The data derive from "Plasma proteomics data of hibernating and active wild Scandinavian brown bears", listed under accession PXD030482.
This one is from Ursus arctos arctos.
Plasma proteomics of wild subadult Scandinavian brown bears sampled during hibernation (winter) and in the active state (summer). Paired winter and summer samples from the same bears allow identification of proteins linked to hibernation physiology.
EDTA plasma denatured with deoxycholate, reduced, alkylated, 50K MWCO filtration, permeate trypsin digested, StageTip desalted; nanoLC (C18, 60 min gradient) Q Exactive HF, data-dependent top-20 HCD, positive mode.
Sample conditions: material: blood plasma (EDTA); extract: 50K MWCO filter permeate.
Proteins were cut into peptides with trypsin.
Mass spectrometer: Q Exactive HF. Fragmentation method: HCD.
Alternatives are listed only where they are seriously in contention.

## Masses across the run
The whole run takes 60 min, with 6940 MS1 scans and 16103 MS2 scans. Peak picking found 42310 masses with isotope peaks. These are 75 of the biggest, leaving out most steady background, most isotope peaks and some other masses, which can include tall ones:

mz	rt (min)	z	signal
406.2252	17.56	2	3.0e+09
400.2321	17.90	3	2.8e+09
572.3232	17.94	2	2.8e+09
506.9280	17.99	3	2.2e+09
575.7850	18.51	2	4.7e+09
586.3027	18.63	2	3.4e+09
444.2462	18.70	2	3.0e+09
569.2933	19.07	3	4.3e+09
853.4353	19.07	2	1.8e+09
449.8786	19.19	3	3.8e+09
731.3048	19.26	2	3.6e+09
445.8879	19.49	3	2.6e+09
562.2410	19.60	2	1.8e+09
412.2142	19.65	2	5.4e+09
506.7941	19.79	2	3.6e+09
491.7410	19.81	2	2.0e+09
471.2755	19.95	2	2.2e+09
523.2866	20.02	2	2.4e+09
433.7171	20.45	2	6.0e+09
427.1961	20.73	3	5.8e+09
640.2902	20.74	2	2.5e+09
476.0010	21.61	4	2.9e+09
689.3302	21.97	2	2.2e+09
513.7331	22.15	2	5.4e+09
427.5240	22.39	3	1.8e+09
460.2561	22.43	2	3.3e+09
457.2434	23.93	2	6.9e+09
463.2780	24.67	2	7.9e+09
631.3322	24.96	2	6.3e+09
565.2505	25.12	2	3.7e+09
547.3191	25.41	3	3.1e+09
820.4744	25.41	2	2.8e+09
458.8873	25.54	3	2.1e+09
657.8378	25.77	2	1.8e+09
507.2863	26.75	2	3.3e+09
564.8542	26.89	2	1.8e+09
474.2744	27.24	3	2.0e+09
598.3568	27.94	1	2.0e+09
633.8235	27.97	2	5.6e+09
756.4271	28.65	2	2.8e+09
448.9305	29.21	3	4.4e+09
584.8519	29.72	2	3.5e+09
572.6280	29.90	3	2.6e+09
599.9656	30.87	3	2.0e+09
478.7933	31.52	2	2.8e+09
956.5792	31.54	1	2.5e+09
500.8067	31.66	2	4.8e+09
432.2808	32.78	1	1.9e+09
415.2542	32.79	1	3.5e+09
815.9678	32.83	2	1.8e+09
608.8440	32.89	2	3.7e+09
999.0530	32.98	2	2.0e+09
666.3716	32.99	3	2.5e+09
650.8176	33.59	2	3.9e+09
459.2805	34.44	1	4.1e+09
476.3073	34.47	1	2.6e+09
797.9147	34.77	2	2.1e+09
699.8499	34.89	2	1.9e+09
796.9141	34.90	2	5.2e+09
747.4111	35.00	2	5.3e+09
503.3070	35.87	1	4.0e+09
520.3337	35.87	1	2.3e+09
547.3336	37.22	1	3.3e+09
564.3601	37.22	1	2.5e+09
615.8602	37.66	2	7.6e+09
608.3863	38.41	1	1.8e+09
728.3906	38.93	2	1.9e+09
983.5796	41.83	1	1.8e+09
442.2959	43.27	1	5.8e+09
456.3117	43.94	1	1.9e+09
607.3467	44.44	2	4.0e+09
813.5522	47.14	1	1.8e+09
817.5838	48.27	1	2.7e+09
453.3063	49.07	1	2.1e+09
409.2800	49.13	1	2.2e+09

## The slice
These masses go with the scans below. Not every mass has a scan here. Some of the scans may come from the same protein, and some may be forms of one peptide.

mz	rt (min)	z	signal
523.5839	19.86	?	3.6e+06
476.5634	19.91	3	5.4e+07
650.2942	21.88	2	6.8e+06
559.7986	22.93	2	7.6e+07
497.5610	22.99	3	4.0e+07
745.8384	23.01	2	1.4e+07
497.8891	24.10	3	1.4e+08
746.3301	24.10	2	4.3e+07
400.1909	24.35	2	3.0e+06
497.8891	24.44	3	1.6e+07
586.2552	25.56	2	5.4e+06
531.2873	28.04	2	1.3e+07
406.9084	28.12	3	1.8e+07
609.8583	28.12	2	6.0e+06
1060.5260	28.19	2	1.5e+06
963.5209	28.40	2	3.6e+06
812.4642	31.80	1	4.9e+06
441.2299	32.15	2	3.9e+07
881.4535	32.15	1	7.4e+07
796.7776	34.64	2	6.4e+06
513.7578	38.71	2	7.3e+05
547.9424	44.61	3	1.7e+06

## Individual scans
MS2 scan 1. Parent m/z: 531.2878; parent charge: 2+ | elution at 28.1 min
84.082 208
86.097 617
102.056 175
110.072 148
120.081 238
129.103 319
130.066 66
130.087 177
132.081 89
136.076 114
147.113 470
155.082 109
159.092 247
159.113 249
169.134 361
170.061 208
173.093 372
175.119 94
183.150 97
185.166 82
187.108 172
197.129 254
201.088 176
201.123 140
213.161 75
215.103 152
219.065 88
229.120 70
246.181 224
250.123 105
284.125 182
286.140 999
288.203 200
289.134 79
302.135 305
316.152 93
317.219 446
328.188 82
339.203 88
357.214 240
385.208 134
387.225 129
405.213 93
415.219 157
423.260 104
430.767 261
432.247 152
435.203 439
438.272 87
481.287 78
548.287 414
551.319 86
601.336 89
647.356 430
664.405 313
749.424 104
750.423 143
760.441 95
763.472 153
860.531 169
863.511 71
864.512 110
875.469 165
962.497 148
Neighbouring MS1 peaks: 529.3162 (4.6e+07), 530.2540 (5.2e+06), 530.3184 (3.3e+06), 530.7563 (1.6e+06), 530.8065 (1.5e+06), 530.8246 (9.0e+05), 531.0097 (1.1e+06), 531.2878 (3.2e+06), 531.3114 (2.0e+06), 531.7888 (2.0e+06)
Candidate: VSDIVIGQCK
Posterior probability: 0.99
Protein: Histidine-rich glycoprotein (HRG, A0A452RLF2, Ursus americanus)
Explained peaks:
84.082 208 K-NH3 immonium
86.097 617 L/I immonium
102.056 175 unassigned
110.072 148 unassigned
120.081 238 unassigned
129.103 319 y1-H2O
130.066 66 unassigned
130.087 177 y1-NH3
132.081 89 unassigned
136.076 114 unassigned
147.113 470 y1
155.082 109 unassigned
159.092 247 unassigned
159.113 249 a2
169.134 361 unassigned
170.061 208 unassigned
173.093 372 unassigned
175.119 94 unassigned
183.150 97 unassigned
185.166 82 unassigned
187.108 172 b2
197.129 254 unassigned
201.088 176 unassigned
201.123 140 unassigned
213.161 75 unassigned
215.103 152 unassigned
219.065 88 unassigned
229.120 70 unassigned
246.181 224 unassigned
250.123 105 y2
284.125 182 b3-H2O
286.140 999 unassigned
288.203 200 unassigned
289.134 79 unassigned
302.135 305 b3
316.152 93 internal-SDI
317.219 446 unassigned
328.188 82 internal-DIV
339.203 88 unassigned
357.214 240 unassigned
385.208 134 unassigned
387.225 129 a4
405.213 93 unassigned
415.219 157 b4
423.260 104 unassigned
430.767 261 unassigned
432.247 152 unassigned
435.203 439 y4
438.272 87 unassigned
481.287 78 unassigned
548.287 414 y5
551.319 86 unassigned
601.336 89 unassigned
647.356 430 y6
664.405 313 unassigned
749.424 104 unassigned
750.423 143 unassigned
760.441 95 y7
763.472 153 unassigned
860.531 169 unassigned
863.511 71 unassigned
864.512 110 unassigned
875.469 165 y8
962.497 148 y9

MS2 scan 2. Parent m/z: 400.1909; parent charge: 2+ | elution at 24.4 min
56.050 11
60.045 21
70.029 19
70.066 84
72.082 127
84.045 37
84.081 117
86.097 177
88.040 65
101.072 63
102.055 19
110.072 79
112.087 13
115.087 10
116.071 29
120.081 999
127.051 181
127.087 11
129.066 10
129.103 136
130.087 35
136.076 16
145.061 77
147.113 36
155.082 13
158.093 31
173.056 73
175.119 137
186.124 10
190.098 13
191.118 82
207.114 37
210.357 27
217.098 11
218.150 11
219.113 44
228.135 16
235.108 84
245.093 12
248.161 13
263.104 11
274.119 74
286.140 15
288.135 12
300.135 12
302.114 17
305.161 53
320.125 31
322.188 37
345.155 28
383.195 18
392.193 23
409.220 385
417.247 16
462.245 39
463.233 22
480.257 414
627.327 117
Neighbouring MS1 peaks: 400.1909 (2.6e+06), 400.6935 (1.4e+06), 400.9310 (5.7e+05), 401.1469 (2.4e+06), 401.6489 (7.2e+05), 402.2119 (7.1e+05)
Candidate: GDFASFR
Posterior probability: 0.98
Protein: Histidine-rich glycoprotein (HRG, A0A452RLF2, Ursus americanus)
Explained peaks:
56.050 11 unassigned
60.045 21 S immonium
70.029 19 unassigned
70.066 84 unassigned
72.082 127 unassigned
84.045 37 unassigned
84.081 117 unassigned
86.097 177 unassigned
88.040 65 D immonium
101.072 63 unassigned
102.055 19 unassigned
110.072 79 unassigned
112.087 13 R-NH3 immonium
115.087 10 unassigned
116.071 29 unassigned
120.081 999 F immonium
127.051 181 unassigned
127.087 11 unassigned
129.066 10 unassigned
129.103 136 unassigned
130.087 35 unassigned
136.076 16 unassigned
145.061 77 a2
147.113 36 unassigned
155.082 13 unassigned
158.093 31 y1-NH3
173.056 73 b2
175.119 137 y1
186.124 10 unassigned
190.098 13 unassigned
191.118 82 internal-FA-CO
207.114 37 internal-SF-CO
210.357 27 unassigned
217.098 11 internal-SF-H2O
218.150 11 unassigned
219.113 44 internal-FA
228.135 16 unassigned
235.108 84 internal-SF
245.093 12 unassigned
248.161 13 unassigned
263.104 11 internal-DF
274.119 74 unassigned
286.140 15 unassigned
288.135 12 unassigned
300.135 12 unassigned
302.114 17 b3-H2O
305.161 53 y2-NH3
320.125 31 b3
322.188 37 y2
345.155 28 unassigned
383.195 18 unassigned
392.193 23 y3-NH3
409.220 385 y3
417.247 16 unassigned
462.245 39 y4-H2O
463.233 22 y4-NH3
480.257 414 y4
627.327 117 y5

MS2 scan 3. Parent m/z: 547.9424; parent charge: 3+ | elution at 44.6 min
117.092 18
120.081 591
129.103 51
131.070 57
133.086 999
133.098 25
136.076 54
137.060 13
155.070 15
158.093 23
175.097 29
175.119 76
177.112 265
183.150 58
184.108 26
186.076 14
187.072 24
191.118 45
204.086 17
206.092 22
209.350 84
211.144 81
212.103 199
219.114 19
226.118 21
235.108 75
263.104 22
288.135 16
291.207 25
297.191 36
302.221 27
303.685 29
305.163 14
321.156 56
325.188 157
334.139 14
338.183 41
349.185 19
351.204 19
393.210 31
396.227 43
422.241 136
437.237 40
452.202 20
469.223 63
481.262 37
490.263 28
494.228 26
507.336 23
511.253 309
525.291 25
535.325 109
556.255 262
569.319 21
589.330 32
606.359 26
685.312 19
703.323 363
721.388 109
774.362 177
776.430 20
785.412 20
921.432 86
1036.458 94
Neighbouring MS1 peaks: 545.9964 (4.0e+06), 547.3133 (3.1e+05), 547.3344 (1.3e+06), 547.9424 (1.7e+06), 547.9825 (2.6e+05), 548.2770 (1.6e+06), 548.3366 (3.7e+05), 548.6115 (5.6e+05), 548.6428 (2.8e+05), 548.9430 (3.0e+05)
Candidate: [+26.0157]-IAPNLADFAFSMYR
Posterior probability: 0.90
Protein: Alpha-1-antitrypsin (LOC103669781, A0A384CND2, Ursus maritimus)
Explained peaks:
117.092 18 unassigned
120.081 591 F immonium
129.103 51 unassigned
131.070 57 unassigned
133.086 999 unassigned
133.098 25 unassigned
136.076 54 Y immonium
137.060 13 unassigned
155.070 15 unassigned
158.093 23 y1-NH3
175.097 29 unassigned
175.119 76 y1
177.112 265 unassigned
183.150 58 a2
184.108 26 internal-PN-CO
186.076 14 unassigned
187.072 24 internal-AD
191.118 45 internal-FA-CO
204.086 17 unassigned
206.092 22 unassigned
209.350 84 unassigned
211.144 81 b2
212.103 199 internal-PN
219.114 19 internal-FA
226.118 21 unassigned
235.108 75 internal-FS
263.104 22 internal-DF
288.135 16 unassigned
291.207 25 unassigned
297.191 36 unassigned
302.221 27 unassigned
303.685 29 unassigned
305.163 14 unassigned
321.156 56 y2-NH3
325.188 157 internal-PNL
334.139 14 internal-ADF
338.183 41 y2
349.185 19 unassigned
351.204 19 unassigned
393.210 31 unassigned
396.227 43 internal-APNL
422.241 136 b4
437.237 40 unassigned
452.202 20 y3-NH3
469.223 63 y3
481.262 37 unassigned
490.263 28 unassigned
494.228 26 unassigned
507.336 23 unassigned
511.253 309 internal-PNLAD
525.291 25 unassigned
535.325 109 b5
556.255 262 y4
569.319 21 unassigned
589.330 32 b6-NH3
606.359 26 b6
685.312 19 y5-H2O
703.323 363 y5
721.388 109 b7
774.362 177 y6
776.430 20 unassigned
785.412 20 unassigned
921.432 86 y7
1036.458 94 y8

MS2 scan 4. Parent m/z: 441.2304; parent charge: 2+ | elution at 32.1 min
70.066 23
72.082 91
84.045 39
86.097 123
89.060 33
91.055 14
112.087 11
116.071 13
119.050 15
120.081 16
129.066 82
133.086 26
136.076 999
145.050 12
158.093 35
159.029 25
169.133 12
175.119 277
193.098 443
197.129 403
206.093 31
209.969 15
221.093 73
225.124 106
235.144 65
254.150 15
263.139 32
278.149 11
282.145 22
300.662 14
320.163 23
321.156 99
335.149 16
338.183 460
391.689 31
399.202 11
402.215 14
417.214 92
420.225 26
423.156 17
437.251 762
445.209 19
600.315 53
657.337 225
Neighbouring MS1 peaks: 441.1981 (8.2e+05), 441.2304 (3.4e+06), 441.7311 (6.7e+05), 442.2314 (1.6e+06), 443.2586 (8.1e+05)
Candidate: [-17.0265]-QIGYVYR
Posterior probability: 0.99
Protein: Histidine-rich glycoprotein (HRG, A0A452RLF2, Ursus americanus)
Explained peaks:
70.066 23 unassigned
72.082 91 V immonium
84.045 39 a1
86.097 123 L/I immonium
89.060 33 unassigned
91.055 14 unassigned
112.087 11 R-NH3 immonium
116.071 13 unassigned
119.050 15 unassigned
120.081 16 unassigned
129.066 82 unassigned
133.086 26 unassigned
136.076 999 Y immonium
145.050 12 unassigned
158.093 35 y1-NH3
159.029 25 unassigned
169.133 12 unassigned
175.119 277 y1
193.098 443 internal-GY-CO
197.129 403 a2
206.093 31 unassigned
209.969 15 unassigned
221.093 73 internal-GY
225.124 106 b2
235.144 65 internal-YV-CO
254.150 15 a3
263.139 32 internal-YV
278.149 11 unassigned
282.145 22 b3
300.662 14 y4²⁺
320.163 23 internal-GYV
321.156 99 y2-NH3
335.149 16 unassigned
338.183 460 y2
391.689 31 unassigned
399.202 11 unassigned
402.215 14 unassigned
417.214 92 a4
420.225 26 y3-NH3
423.156 17 unassigned
437.251 762 y3
445.209 19 b4
600.315 53 y4
657.337 225 y5

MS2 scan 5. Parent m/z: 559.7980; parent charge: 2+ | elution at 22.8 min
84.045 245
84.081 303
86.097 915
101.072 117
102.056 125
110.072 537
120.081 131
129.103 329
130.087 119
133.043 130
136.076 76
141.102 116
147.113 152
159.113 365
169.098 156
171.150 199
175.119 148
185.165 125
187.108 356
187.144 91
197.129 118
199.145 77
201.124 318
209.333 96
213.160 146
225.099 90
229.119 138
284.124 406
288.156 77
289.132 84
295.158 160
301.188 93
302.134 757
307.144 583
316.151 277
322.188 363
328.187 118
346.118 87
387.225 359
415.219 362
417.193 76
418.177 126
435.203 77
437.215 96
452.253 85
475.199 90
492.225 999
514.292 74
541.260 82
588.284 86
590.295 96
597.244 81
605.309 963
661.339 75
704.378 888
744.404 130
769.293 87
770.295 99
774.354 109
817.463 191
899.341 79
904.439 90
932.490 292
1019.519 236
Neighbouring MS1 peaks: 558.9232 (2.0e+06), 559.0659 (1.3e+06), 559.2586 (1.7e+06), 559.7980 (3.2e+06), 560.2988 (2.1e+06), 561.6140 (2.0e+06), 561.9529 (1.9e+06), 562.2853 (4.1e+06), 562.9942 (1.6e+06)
Compared with scan 1, the neutral mass is about 57.02 Da heavier. Recurring here: that scan's b2, b3, b4 and y1. Shifted by that mass: scan 1's y2 to 307.144, y4 to 492.225, y5 to 605.309, y6 to 704.378, y7 to 817.463.
Candidate: VSDIVIGQC[+57.0215]K
Posterior probability: 0.99
Protein: Histidine-rich glycoprotein (HRG, A0A452RLF2, Ursus americanus)
Explained peaks:
84.045 245 Q-NH3 immonium
84.081 303 K-NH3 immonium
86.097 915 L/I immonium
101.072 117 Q immonium
102.056 125 unassigned
110.072 537 unassigned
120.081 131 unassigned
129.103 329 y1-H2O
130.087 119 y1-NH3
133.043 130 C(cam) immonium
136.076 76 unassigned
141.102 116 unassigned
147.113 152 y1
159.113 365 a2
169.098 156 b2-H2O
171.150 199 unassigned
175.119 148 unassigned
185.165 125 internal-IV-CO
187.108 356 b2
187.144 91 unassigned
197.129 118 unassigned
199.145 77 unassigned
201.124 318 internal-DI-CO
209.333 96 unassigned
213.160 146 internal-IV
225.099 90 unassigned
229.119 138 internal-DI
284.124 406 b3-H2O
288.156 77 unassigned
289.132 84 y2-H2O
295.158 160 unassigned
301.188 93 unassigned
302.134 757 b3
307.144 583 y2
316.151 277 internal-SDI
322.188 363 unassigned
328.187 118 internal-DIV
346.118 87 internal-GQC[+57.0215]
387.225 359 a4
415.219 362 b4
417.193 76 y3-H2O
418.177 126 y3-NH3
435.203 77 y3
437.215 96 unassigned
452.253 85 unassigned
475.199 90 y4-NH3
492.225 999 y4
514.292 74 b5
541.260 82 unassigned
588.284 86 y5-NH3
590.295 96 unassigned
597.244 81 unassigned
605.309 963 y5
661.339 75 unassigned
704.378 888 y6
744.404 130 unassigned
769.293 87 unassigned
770.295 99 unassigned
774.354 109 unassigned
817.463 191 y7
899.341 79 unassigned
904.439 90 unassigned
932.490 292 y8
1019.519 236 y9

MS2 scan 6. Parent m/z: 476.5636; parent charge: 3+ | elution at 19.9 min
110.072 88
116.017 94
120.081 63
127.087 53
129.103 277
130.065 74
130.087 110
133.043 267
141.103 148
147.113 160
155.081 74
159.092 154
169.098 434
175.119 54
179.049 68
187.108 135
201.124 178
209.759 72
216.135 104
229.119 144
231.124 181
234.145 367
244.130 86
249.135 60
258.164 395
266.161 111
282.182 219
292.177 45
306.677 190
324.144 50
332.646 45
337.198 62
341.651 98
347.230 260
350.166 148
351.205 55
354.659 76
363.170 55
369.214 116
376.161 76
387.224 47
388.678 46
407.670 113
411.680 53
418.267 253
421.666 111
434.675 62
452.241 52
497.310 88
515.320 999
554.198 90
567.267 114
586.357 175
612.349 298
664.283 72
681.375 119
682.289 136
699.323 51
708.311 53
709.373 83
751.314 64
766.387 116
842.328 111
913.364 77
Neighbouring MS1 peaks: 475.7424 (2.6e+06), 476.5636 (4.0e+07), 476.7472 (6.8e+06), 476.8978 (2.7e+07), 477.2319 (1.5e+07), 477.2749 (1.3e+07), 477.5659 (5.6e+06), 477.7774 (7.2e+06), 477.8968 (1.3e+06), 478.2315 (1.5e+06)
Candidate: KHWDDC[+57.0215]APALSK
Posterior probability: 0.99
Protein: Histidine-rich glycoprotein (HRG, A0A452RLF2, Ursus americanus)
Explained peaks:
110.072 88 H immonium
116.017 94 unassigned
120.081 63 unassigned
127.087 53 unassigned
129.103 277 y1-H2O
130.065 74 unassigned
130.087 110 y1-NH3
133.043 267 C(cam) immonium
141.103 148 internal-AP-CO
147.113 160 y1
155.081 74 unassigned
159.092 154 W immonium
169.098 434 internal-AP
175.119 54 unassigned
179.049 68 unassigned
187.108 135 unassigned
201.124 178 y4-NH3²⁺
209.759 72 unassigned
216.135 104 y2-H2O
229.119 144 unassigned
231.124 181 unassigned
234.145 367 y2
244.130 86 unassigned
249.135 60 b2-NH3
258.164 395 y5²⁺
266.161 111 b2
282.182 219 internal-PAL
292.177 45 unassigned
306.677 190 unassigned
324.144 50 internal-HW
332.646 45 b5-H2O²⁺
337.198 62 unassigned
341.651 98 b5²⁺
347.230 260 y3
350.166 148 unassigned
351.205 55 unassigned
354.659 76 unassigned
363.170 55 unassigned
369.214 116 internal-PALS
376.161 76 unassigned
387.224 47 unassigned
388.678 46 unassigned
407.670 113 unassigned
411.680 53 unassigned
418.267 253 y4
421.666 111 b6²⁺
434.675 62 unassigned
452.241 52 b3
497.310 88 y5-H2O
515.320 999 y5
554.198 90 internal-HWDD
567.267 114 b4
586.357 175 y6
612.349 298 unassigned
664.283 72 b5-H2O
681.375 119 unassigned
682.289 136 b5
699.323 51 unassigned
708.311 53 unassigned
709.373 83 unassigned
751.314 64 unassigned
766.387 116 unassigned
842.328 111 b6
913.364 77 b7

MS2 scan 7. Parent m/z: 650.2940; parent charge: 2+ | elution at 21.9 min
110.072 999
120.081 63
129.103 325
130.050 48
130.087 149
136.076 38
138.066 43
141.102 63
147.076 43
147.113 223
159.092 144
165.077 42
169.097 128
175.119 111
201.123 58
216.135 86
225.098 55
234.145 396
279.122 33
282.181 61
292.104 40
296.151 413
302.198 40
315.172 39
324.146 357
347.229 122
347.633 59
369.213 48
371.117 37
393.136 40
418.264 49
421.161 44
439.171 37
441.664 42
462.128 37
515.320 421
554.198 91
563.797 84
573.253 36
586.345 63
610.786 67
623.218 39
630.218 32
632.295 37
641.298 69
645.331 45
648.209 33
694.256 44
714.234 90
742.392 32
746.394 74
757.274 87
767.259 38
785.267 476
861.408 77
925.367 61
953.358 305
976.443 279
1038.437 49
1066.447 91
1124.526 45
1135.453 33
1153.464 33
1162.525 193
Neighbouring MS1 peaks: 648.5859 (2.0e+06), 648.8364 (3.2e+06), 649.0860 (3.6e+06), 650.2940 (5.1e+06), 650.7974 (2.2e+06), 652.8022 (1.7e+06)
Against scan 6, the neutral mass is about 128.10 Da lighter. Recurring here: that scan's y1, y2, y3, y4, y5 and y6. Moved by the same mass: that scan's b3 to 324.146 (b2 here), b4 to 439.171 (b3 here), b5 to 554.198 (b4 here), b6 to 714.234 (b5 here), b7 to 785.267 (b6 here).
Candidate: HWDDC[+57.0215]APALSK
Posterior probability: 0.99
Protein: Histidine-rich glycoprotein (HRG, A0A452RLF2, Ursus americanus)
Explained peaks:
110.072 999 H immonium
120.081 63 unassigned
129.103 325 y1-H2O
130.050 48 unassigned
130.087 149 y1-NH3
136.076 38 unassigned
138.066 43 unassigned
141.102 63 internal-AP-CO
147.076 43 unassigned
147.113 223 y1
159.092 144 W immonium
165.077 42 unassigned
169.097 128 internal-AP
175.119 111 unassigned
201.123 58 internal-LS
216.135 86 y2-H2O
225.098 55 unassigned
234.145 396 y2
279.122 33 unassigned
282.181 61 internal-PAL
292.104 40 unassigned
296.151 413 a2
302.198 40 unassigned
315.172 39 unassigned
324.146 357 b2
347.229 122 y3
347.633 59 unassigned
369.213 48 internal-PALS
371.117 37 unassigned
393.136 40 b6²⁺
418.264 49 y4
421.161 44 b3-H2O
439.171 37 b3
441.664 42 b7²⁺
462.128 37 internal-DDC[+57.0215]A
515.320 421 y5
554.198 91 b4
563.797 84 unassigned
573.253 36 y10-NH3²⁺
586.345 63 y6
610.786 67 unassigned
623.218 39 unassigned
630.218 32 unassigned
632.295 37 unassigned
641.298 69 precursor-H2O²⁺
645.331 45 unassigned
648.209 33 unassigned
694.256 44 unassigned
714.234 90 b5
742.392 32 unassigned
746.394 74 y7
757.274 87 a6
767.259 38 b6-H2O
785.267 476 b6
861.408 77 y8
925.367 61 a8
953.358 305 b8
976.443 279 y9
1038.437 49 unassigned
1066.447 91 b9
1124.526 45 unassigned
1135.453 33 b10-H2O
1153.464 33 b10
1162.525 193 y10

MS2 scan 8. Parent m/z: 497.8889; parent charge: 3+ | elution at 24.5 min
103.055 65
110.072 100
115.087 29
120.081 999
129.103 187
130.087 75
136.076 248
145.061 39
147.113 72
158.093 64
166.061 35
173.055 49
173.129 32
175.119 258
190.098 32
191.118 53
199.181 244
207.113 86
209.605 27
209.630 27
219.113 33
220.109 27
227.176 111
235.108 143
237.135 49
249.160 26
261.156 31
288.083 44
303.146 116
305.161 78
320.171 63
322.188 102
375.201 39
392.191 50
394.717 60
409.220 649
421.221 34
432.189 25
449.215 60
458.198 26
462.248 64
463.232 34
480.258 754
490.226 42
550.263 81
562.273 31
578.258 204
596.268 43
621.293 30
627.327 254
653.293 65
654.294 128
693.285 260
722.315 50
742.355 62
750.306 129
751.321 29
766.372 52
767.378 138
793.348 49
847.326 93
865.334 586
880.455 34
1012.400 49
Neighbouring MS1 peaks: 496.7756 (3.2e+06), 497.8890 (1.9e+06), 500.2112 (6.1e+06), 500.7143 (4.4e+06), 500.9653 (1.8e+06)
Relative to scan 2, this peptide measures about 692.28 Da heavier. Recurring here: scan 2's y1, y2, y3, y4 and y5. Shifted by that mass: scan 2's b2 to 865.334 (b7 here), b3 to 1012.400 (b8 here).
Candidate: YREEN[+0.9840]GDFASFR
Posterior probability: 0.99
Protein: Histidine-rich glycoprotein (HRG, A0A452RLF2, Ursus americanus)
Explained peaks:
103.055 65 unassigned
110.072 100 unassigned
115.087 29 unassigned
120.081 999 F immonium
129.103 187 unassigned
130.087 75 unassigned
136.076 248 Y immonium
145.061 39 internal-N[+0.9840]G-CO
147.113 72 unassigned
158.093 64 y1-NH3
166.061 35 unassigned
173.055 49 internal-N[+0.9840]G
173.129 32 unassigned
175.119 258 y1
190.098 32 unassigned
191.118 53 internal-FA-CO
199.181 244 unassigned
207.113 86 internal-SF-CO
209.605 27 unassigned
209.630 27 unassigned
219.113 33 internal-FA
220.109 27 unassigned
227.176 111 unassigned
235.108 143 internal-SF
237.135 49 unassigned
249.160 26 unassigned
261.156 31 unassigned
288.083 44 internal-N[+0.9840]GD
303.146 116 b2-NH3
305.161 78 y2-NH3
320.171 63 b2
322.188 102 y2
375.201 39 unassigned
392.191 50 y3-NH3
394.717 60 unassigned
409.220 649 y3
421.221 34 a3
432.189 25 b3-NH3
449.215 60 b3
458.198 26 unassigned
462.248 64 y4-H2O
463.232 34 y4-NH3
480.258 754 y4
490.226 42 unassigned
550.263 81 a4
562.273 31 unassigned
578.258 204 b4
596.268 43 unassigned
621.293 30 unassigned
627.327 254 y5
653.293 65 unassigned
654.294 128 unassigned
693.285 260 b5
722.315 50 a6
742.355 62 y6
750.306 129 b6
751.321 29 unassigned
766.372 52 unassigned
767.378 138 unassigned
793.348 49 unassigned
847.326 93 b7-H2O
865.334 586 b7
880.455 34 unassigned
1012.400 49 b8

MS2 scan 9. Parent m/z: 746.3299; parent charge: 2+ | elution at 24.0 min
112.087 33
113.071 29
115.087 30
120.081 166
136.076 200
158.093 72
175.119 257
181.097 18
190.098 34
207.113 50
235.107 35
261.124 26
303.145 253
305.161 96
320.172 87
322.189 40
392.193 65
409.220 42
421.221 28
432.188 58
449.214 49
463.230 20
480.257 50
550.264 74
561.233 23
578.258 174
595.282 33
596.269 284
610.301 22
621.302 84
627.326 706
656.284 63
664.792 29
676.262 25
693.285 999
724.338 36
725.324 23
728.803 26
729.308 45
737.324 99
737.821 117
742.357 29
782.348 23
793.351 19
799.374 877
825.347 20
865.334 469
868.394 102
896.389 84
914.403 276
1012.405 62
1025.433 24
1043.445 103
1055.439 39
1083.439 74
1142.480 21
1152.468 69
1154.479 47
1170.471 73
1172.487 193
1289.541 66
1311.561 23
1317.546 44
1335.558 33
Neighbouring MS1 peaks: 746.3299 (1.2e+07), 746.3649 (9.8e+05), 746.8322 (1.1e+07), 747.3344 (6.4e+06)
Same neutral mass as scan 8, in a different charge state. The peaks in common include that scan's b7, b8, y1, y2, y3, y4, y5 and y6.
Candidate: YREEN[+0.9840]GDFASFR
Posterior probability: 0.99
Protein: Histidine-rich glycoprotein (HRG, A0A452RLF2, Ursus americanus)
Explained peaks:
112.087 33 R-NH3 immonium
113.071 29 unassigned
115.087 30 unassigned
120.081 166 F immonium
136.076 200 Y immonium
158.093 72 y1-NH3
175.119 257 y1
181.097 18 unassigned
190.098 34 unassigned
207.113 50 internal-SF-CO
235.107 35 internal-SF
261.124 26 unassigned
303.145 253 b2-NH3
305.161 96 y2-NH3
320.172 87 b2
322.189 40 y2
392.193 65 y3-NH3
409.220 42 y3
421.221 28 a3
432.188 58 b3-NH3
449.214 49 b3
463.230 20 y4-NH3
480.257 50 y4
550.264 74 a4
561.233 23 b4-NH3
578.258 174 b4
595.282 33 unassigned
596.269 284 unassigned
610.301 22 y5-NH3
621.302 84 unassigned
627.326 706 y5
656.284 63 y11-NH3²⁺
664.792 29 y11²⁺
676.262 25 b5-NH3
693.285 999 b5
724.338 36 y6-H2O
725.324 23 y6-NH3
728.803 26 unassigned
729.308 45 unassigned
737.324 99 precursor-H2O²⁺
737.821 117 precursor-NH3²⁺
742.357 29 y6
782.348 23 y7-NH3
793.351 19 unassigned
799.374 877 y7
825.347 20 unassigned
865.334 469 b7
868.394 102 unassigned
896.389 84 y8-H2O
914.403 276 y8
1012.405 62 b8
1025.433 24 y9-H2O
1043.445 103 y9
1055.439 39 a9
1083.439 74 b9
1142.480 21 a10
1152.468 69 b10-H2O
1154.479 47 y10-H2O
1170.471 73 b10
1172.487 193 y10
1289.541 66 a11
1311.561 23 y11-NH3
1317.546 44 b11
1335.558 33 unassigned

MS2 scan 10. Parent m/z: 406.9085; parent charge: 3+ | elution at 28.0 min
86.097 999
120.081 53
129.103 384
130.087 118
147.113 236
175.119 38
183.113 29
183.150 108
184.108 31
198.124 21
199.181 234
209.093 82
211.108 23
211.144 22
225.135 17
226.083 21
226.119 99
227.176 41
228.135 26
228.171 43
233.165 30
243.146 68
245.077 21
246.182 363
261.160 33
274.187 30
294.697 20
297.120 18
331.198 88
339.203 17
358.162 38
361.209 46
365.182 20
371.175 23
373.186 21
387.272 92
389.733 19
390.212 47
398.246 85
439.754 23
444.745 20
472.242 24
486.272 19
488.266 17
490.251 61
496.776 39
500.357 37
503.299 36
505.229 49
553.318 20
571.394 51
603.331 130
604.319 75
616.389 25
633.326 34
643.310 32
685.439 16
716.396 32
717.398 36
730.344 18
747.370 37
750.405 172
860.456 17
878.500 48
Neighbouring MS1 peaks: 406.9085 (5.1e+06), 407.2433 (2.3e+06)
Candidate: LLNKFLEDVK
Posterior probability: 0.99
Protein: Alpha-1-antitrypsin (LOC103669781, A0A384CND2, Ursus maritimus)
Explained peaks:
86.097 999 L/I immonium
120.081 53 F immonium
129.103 384 y1-H2O
130.087 118 y1-NH3
147.113 236 y1
175.119 38 unassigned
183.113 29 unassigned
183.150 108 unassigned
184.108 31 unassigned
198.124 21 unassigned
199.181 234 a2
209.093 82 unassigned
211.108 23 unassigned
211.144 22 unassigned
225.135 17 unassigned
226.083 21 unassigned
226.119 99 unassigned
227.176 41 b2
228.135 26 internal-LN
228.171 43 y2-H2O
233.165 30 internal-FL-CO
243.146 68 internal-NK
245.077 21 internal-ED
246.182 363 y2
261.160 33 internal-FL
274.187 30 unassigned
294.697 20 unassigned
297.120 18 unassigned
331.198 88 unassigned
339.203 17 unassigned
358.162 38 internal-LED
361.209 46 y3
365.182 20 unassigned
371.175 23 unassigned
373.186 21 unassigned
387.272 92 unassigned
389.733 19 unassigned
390.212 47 internal-NKF
398.246 85 unassigned
439.754 23 y7²⁺
444.745 20 unassigned
472.242 24 y4-H2O
486.272 19 unassigned
488.266 17 y8-NH3²⁺
490.251 61 y4
496.776 39 y8²⁺
500.357 37 unassigned
503.299 36 internal-LNKF
505.229 49 internal-FLED
553.318 20 y9²⁺
571.394 51 unassigned
603.331 130 y5
604.319 75 unassigned
616.389 25 b5
633.326 34 unassigned
643.310 32 unassigned
685.439 16 unassigned
716.396 32 unassigned
717.398 36 unassigned
730.344 18 unassigned
747.370 37 unassigned
750.405 172 y6
860.456 17 unassigned
878.500 48 y7

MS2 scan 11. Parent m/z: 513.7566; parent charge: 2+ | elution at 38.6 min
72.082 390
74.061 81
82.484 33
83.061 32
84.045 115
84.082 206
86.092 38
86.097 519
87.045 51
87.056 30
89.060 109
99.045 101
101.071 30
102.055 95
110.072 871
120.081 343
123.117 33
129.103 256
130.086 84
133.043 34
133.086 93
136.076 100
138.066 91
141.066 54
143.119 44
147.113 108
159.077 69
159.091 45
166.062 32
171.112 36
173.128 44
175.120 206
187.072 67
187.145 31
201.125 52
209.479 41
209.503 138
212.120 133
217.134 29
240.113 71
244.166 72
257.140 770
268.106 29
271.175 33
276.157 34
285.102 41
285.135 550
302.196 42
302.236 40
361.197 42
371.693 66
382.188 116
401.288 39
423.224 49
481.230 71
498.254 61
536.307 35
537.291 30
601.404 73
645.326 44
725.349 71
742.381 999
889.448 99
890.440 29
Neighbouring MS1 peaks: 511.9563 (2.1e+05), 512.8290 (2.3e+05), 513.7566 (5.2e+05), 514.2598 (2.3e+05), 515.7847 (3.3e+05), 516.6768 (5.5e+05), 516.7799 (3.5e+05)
Candidate: HFPFHWR
Posterior probability: 0.99
Protein: Histidine-rich glycoprotein (HRG, A0A452RLF2, Ursus americanus)
Explained peaks:
72.082 390 unassigned
74.061 81 unassigned
82.484 33 unassigned
83.061 32 unassigned
84.045 115 unassigned
84.082 206 unassigned
86.092 38 unassigned
86.097 519 unassigned
87.045 51 unassigned
87.056 30 unassigned
89.060 109 unassigned
99.045 101 unassigned
101.071 30 unassigned
102.055 95 unassigned
110.072 871 H immonium
120.081 343 F immonium
123.117 33 unassigned
129.103 256 unassigned
130.086 84 unassigned
133.043 34 unassigned
133.086 93 unassigned
136.076 100 unassigned
138.066 91 unassigned
141.066 54 unassigned
143.119 44 unassigned
147.113 108 unassigned
159.077 69 unassigned
159.091 45 W immonium
166.062 32 unassigned
171.112 36 unassigned
173.128 44 unassigned
175.120 206 y1
187.072 67 unassigned
187.145 31 unassigned
201.125 52 unassigned
209.479 41 unassigned
209.503 138 unassigned
212.120 133 unassigned
217.134 29 unassigned
240.113 71 unassigned
244.166 72 unassigned
257.140 770 a2
268.106 29 unassigned
271.175 33 unassigned
276.157 34 unassigned
285.102 41 unassigned
285.135 550 b2
302.196 42 unassigned
302.236 40 unassigned
361.197 42 y2
371.693 66 y5²⁺
382.188 116 b3
401.288 39 unassigned
423.224 49 unassigned
481.230 71 y3-NH3
498.254 61 y3
536.307 35 unassigned
537.291 30 unassigned
601.404 73 unassigned
645.326 44 y4
725.349 71 y5-NH3
742.381 999 y5
889.448 99 y6
890.440 29 unassigned

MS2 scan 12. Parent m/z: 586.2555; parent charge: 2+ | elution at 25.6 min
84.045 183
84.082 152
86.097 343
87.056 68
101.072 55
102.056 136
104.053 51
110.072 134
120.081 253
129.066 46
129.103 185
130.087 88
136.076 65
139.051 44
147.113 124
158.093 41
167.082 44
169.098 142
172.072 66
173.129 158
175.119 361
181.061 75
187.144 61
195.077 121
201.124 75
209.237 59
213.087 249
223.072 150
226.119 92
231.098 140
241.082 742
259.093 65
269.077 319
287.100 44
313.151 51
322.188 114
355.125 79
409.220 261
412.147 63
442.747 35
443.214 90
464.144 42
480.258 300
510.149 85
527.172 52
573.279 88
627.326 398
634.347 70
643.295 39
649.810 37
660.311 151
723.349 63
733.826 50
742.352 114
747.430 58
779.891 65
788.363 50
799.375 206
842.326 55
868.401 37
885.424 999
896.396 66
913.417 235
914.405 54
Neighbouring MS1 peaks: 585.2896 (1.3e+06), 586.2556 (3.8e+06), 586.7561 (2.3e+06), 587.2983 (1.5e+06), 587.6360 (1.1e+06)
Compared with scan 2, the neutral mass is about 372.13 Da heavier. Recurring here: scan 2's y1, y2, y3, y4 and y5.
Candidate: EENGDFASFR
Posterior probability: 0.99
Protein: Histidine-rich glycoprotein (HRG, A0A452RLF2, Ursus americanus)
Explained peaks:
84.045 183 E-H2O immonium
84.082 152 unassigned
86.097 343 unassigned
87.056 68 N immonium
101.072 55 unassigned
102.056 136 a1
104.053 51 unassigned
110.072 134 unassigned
120.081 253 F immonium
129.066 46 unassigned
129.103 185 unassigned
130.087 88 unassigned
136.076 65 unassigned
139.051 44 unassigned
147.113 124 unassigned
158.093 41 y1-NH3
167.082 44 unassigned
169.098 142 unassigned
172.072 66 internal-NG
173.129 158 unassigned
175.119 361 y1
181.061 75 unassigned
187.144 61 unassigned
195.077 121 unassigned
201.124 75 unassigned
209.237 59 unassigned
213.087 249 unassigned
223.072 150 unassigned
226.119 92 unassigned
231.098 140 a2
241.082 742 b2-H2O
259.093 65 b2
269.077 319 unassigned
287.100 44 internal-NGD
313.151 51 unassigned
322.188 114 y2
355.125 79 b3-H2O
409.220 261 y3
412.147 63 b4-H2O
442.747 35 unassigned
443.214 90 unassigned
464.144 42 unassigned
480.258 300 y4
510.149 85 unassigned
527.172 52 b5-H2O
573.279 88 unassigned
627.326 398 y5
634.347 70 unassigned
643.295 39 unassigned
649.810 37 unassigned
660.311 151 unassigned
723.349 63 unassigned
733.826 50 unassigned
742.352 114 y6
747.430 58 unassigned
779.891 65 unassigned
788.363 50 unassigned
799.375 206 y7
842.326 55 unassigned
868.401 37 unassigned
885.424 999 unassigned
896.396 66 y8-NH3
913.417 235 y8
914.405 54 unassigned

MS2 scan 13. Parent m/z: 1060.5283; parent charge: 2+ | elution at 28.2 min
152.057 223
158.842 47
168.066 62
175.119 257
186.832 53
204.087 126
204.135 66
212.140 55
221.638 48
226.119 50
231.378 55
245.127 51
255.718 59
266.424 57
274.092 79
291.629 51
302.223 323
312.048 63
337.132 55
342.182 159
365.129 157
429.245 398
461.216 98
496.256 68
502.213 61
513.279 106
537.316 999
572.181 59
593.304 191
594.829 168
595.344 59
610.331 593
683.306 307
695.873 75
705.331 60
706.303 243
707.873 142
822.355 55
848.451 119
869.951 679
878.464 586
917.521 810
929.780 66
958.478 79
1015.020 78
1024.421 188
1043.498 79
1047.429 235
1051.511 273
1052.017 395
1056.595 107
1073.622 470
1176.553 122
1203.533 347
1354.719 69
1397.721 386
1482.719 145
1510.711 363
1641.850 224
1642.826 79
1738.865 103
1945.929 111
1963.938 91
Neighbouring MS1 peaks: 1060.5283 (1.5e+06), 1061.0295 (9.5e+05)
Candidate: FGC[+57.0215]PPFPEDRPPLPPPGSR
Posterior probability: 0.99
Protein: Histidine-rich glycoprotein (HRG, A0A452RLF2, Ursus americanus)
Explained peaks:
152.057 223 unassigned
158.842 47 unassigned
168.066 62 unassigned
175.119 257 y1
186.832 53 unassigned
204.087 126 unassigned
204.135 66 unassigned
212.140 55 unassigned
221.638 48 unassigned
226.119 50 unassigned
231.378 55 unassigned
245.127 51 y2-NH3
255.718 59 unassigned
266.424 57 unassigned
274.092 79 unassigned
291.629 51 unassigned
302.223 323 unassigned
312.048 63 unassigned
337.132 55 a3
342.182 159 internal-PPF
365.129 157 b3
429.245 398 unassigned
461.216 98 unassigned
496.256 68 y5-NH3
502.213 61 internal-C[+57.0215]PPF
513.279 106 y5
537.316 999 y10²⁺
572.181 59 unassigned
593.304 191 y6-NH3
594.829 168 y11²⁺
595.344 59 unassigned
610.331 593 y6
683.306 307 internal-PPFPED
695.873 75 unassigned
705.331 60 unassigned
706.303 243 b6
707.873 142 y13²⁺
822.355 55 unassigned
848.451 119 unassigned
869.951 679 y16-NH3²⁺
878.464 586 y16²⁺
917.521 810 y9
929.780 66 unassigned
958.478 79 y17²⁺
1015.020 78 unassigned
1024.421 188 unassigned
1043.498 79 unassigned
1047.429 235 b9
1051.511 273 precursor-H2O²⁺
1052.017 395 precursor-NH3²⁺
1056.595 107 y10-NH3
1073.622 470 y10
1176.553 122 unassigned
1203.533 347 b10
1354.719 69 unassigned
1397.721 386 y13-NH3
1482.719 145 a13
1510.711 363 b13
1641.850 224 y15-NH3
1642.826 79 unassigned
1738.865 103 unassigned
1945.929 111 b18
1963.938 91 unassigned

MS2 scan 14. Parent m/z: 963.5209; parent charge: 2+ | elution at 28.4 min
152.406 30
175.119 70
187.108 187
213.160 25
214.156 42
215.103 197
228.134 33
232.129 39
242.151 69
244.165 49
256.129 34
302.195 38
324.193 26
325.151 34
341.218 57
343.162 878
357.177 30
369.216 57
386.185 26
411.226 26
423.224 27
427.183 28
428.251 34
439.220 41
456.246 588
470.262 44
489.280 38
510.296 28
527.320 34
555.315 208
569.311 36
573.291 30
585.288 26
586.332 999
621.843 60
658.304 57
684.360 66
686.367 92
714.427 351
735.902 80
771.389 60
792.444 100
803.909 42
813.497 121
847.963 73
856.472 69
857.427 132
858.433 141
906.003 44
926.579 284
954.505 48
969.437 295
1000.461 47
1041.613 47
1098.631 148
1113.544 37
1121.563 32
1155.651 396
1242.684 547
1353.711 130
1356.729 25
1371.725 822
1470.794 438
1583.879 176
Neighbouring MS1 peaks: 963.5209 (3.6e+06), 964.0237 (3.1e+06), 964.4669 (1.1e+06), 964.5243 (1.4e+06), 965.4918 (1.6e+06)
Candidate: EVQVVESGGDLVKPGGSLR
Posterior probability: 0.75
Explained peaks:
152.406 30 unassigned
175.119 70 y1
187.108 187 unassigned
213.160 25 internal-LV
214.156 42 unassigned
215.103 197 unassigned
228.134 33 internal-VQ
232.129 39 unassigned
242.151 69 unassigned
244.165 49 unassigned
256.129 34 unassigned
302.195 38 unassigned
324.193 26 unassigned
325.151 34 unassigned
341.218 57 unassigned
343.162 878 internal-GGDL
357.177 30 b3
369.216 57 unassigned
386.185 26 unassigned
411.226 26 unassigned
423.224 27 unassigned
427.183 28 unassigned
428.251 34 a4
439.220 41 b4-NH3
456.246 588 b4
470.262 44 unassigned
489.280 38 y5
510.296 28 unassigned
527.320 34 a5
555.315 208 b5
569.311 36 y6-NH3
573.291 30 unassigned
585.288 26 unassigned
586.332 999 y6
621.843 60 y13²⁺
658.304 57 unassigned
684.360 66 b6
686.367 92 y14²⁺
714.427 351 y7
735.902 80 y15²⁺
771.389 60 b7
792.444 100 unassigned
803.909 42 unassigned
813.497 121 y8
847.963 73 unassigned
856.472 69 unassigned
857.427 132 unassigned
858.433 141 unassigned
906.003 44 unassigned
926.579 284 y9
954.505 48 unassigned
969.437 295 unassigned
1000.461 47 b10
1041.613 47 y10
1098.631 148 y11
1113.544 37 b11
1121.563 32 unassigned
1155.651 396 y12
1242.684 547 y13
1353.711 130 y14-H2O
1356.729 25 unassigned
1371.725 822 y14
1470.794 438 y15
1583.879 176 unassigned

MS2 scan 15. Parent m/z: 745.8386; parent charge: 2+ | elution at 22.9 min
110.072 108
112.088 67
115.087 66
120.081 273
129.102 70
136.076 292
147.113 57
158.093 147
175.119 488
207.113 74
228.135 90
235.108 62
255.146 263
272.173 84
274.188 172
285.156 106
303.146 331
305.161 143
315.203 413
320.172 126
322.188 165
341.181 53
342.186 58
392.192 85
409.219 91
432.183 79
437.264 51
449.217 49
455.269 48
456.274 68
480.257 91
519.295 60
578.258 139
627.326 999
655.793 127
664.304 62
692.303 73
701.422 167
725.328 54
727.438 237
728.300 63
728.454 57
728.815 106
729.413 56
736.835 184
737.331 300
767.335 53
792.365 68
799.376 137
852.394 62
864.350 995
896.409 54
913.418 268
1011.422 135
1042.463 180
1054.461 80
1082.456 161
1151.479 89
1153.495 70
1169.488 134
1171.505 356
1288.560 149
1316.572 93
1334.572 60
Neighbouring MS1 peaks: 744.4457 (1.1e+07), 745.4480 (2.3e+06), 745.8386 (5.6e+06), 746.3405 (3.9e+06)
Compared with scan 8, the neutral mass is about 0.98 Da lighter. Recurring here: scan 8's b2, b3, b4, y1, y2, y3, y4 and y5. Shifted by that mass: scan 8's b5 to 692.303, b7 to 864.350, b8 to 1011.422.
Candidate: YREENGDFASFR
Posterior probability: 0.99
Protein: Histidine-rich glycoprotein (HRG, A0A452RLF2, Ursus americanus)
Explained peaks:
110.072 108 unassigned
112.088 67 R-NH3 immonium
115.087 66 unassigned
120.081 273 F immonium
129.102 70 unassigned
136.076 292 Y immonium
147.113 57 unassigned
158.093 147 y1-NH3
175.119 488 y1
207.113 74 internal-SF-CO
228.135 90 unassigned
235.108 62 internal-SF
255.146 263 unassigned
272.173 84 unassigned
274.188 172 unassigned
285.156 106 unassigned
303.146 331 b2-NH3
305.161 143 y2-NH3
315.203 413 unassigned
320.172 126 b2
322.188 165 y2
341.181 53 unassigned
342.186 58 unassigned
392.192 85 y3-NH3
409.219 91 y3
432.183 79 unassigned
437.264 51 unassigned
449.217 49 b3
455.269 48 unassigned
456.274 68 unassigned
480.257 91 y4
519.295 60 unassigned
578.258 139 b4
627.326 999 y5
655.793 127 y11-NH3²⁺
664.304 62 y11²⁺
692.303 73 b5
701.422 167 unassigned
725.328 54 y6-NH3
727.438 237 unassigned
728.300 63 unassigned
728.454 57 unassigned
728.815 106 unassigned
729.413 56 unassigned
736.835 184 precursor-H2O²⁺
737.331 300 precursor-NH3²⁺
767.335 53 unassigned
792.365 68 unassigned
799.376 137 y7
852.394 62 unassigned
864.350 995 b7
896.409 54 unassigned
913.418 268 y8
1011.422 135 b8
1042.463 180 y9
1054.461 80 a9
1082.456 161 b9
1151.479 89 b10-H2O
1153.495 70 y10-H2O
1169.488 134 b10
1171.505 356 y10
1288.560 149 unassigned
1316.572 93 unassigned
1334.572 60 unassigned

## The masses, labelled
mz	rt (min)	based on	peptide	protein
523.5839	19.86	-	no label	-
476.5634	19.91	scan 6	KHWDDC[+57.0215]APALSK	HRG
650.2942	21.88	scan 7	HWDDC[+57.0215]APALSK	HRG
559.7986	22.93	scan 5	VSDIVIGQC[+57.0215]K	HRG
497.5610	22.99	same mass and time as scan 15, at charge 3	YREENGDFASFR	HRG
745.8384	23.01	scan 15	YREENGDFASFR	HRG
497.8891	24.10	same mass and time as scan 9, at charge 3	YREEN[+0.9840]GDFASFR	HRG
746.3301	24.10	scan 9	YREEN[+0.9840]GDFASFR	HRG
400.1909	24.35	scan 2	GDFASFR	HRG
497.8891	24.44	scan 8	YREEN[+0.9840]GDFASFR	HRG
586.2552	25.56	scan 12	EENGDFASFR	HRG
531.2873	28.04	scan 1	VSDIVIGQCK	HRG
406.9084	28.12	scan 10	LLNKFLEDVK	Alpha-1-antitrypsin (A0A384CND2)
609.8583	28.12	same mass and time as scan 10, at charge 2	LLNKFLEDVK	Alpha-1-antitrypsin (A0A384CND2)
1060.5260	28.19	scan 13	FGC[+57.0215]PPFPEDRPPLPPPGSR	HRG
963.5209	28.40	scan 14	EVQVVESGGDLVKPGGSLR (uncertain)	-
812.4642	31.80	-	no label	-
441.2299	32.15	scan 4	[-17.0265]-QIGYVYR	HRG
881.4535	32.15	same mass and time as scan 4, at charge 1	[-17.0265]-QIGYVYR	HRG
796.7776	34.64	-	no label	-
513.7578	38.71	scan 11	HFPFHWR	HRG
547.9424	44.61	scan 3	[+26.0157]-IAPNLADFAFSMYR	Alpha-1-antitrypsin (A0A384CND2)

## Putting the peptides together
- Scans 1, 2, 4, 5, 6, 7, 8, 9, 11, 12, 13 and 15: 9 peptides of Histidine-rich glycoprotein (HRG, A0A452RLF2, Ursus americanus). These scans cover residues 87-98, 100-109, 168-179, 292-310 and 479-492 of its 557 residues.
- Scans 3 and 10: 2 peptides of Alpha-1-antitrypsin (LOC103669781, A0A384CND2, Ursus maritimus). These scans cover residues 53-66 and 153-162 of its 421 residues.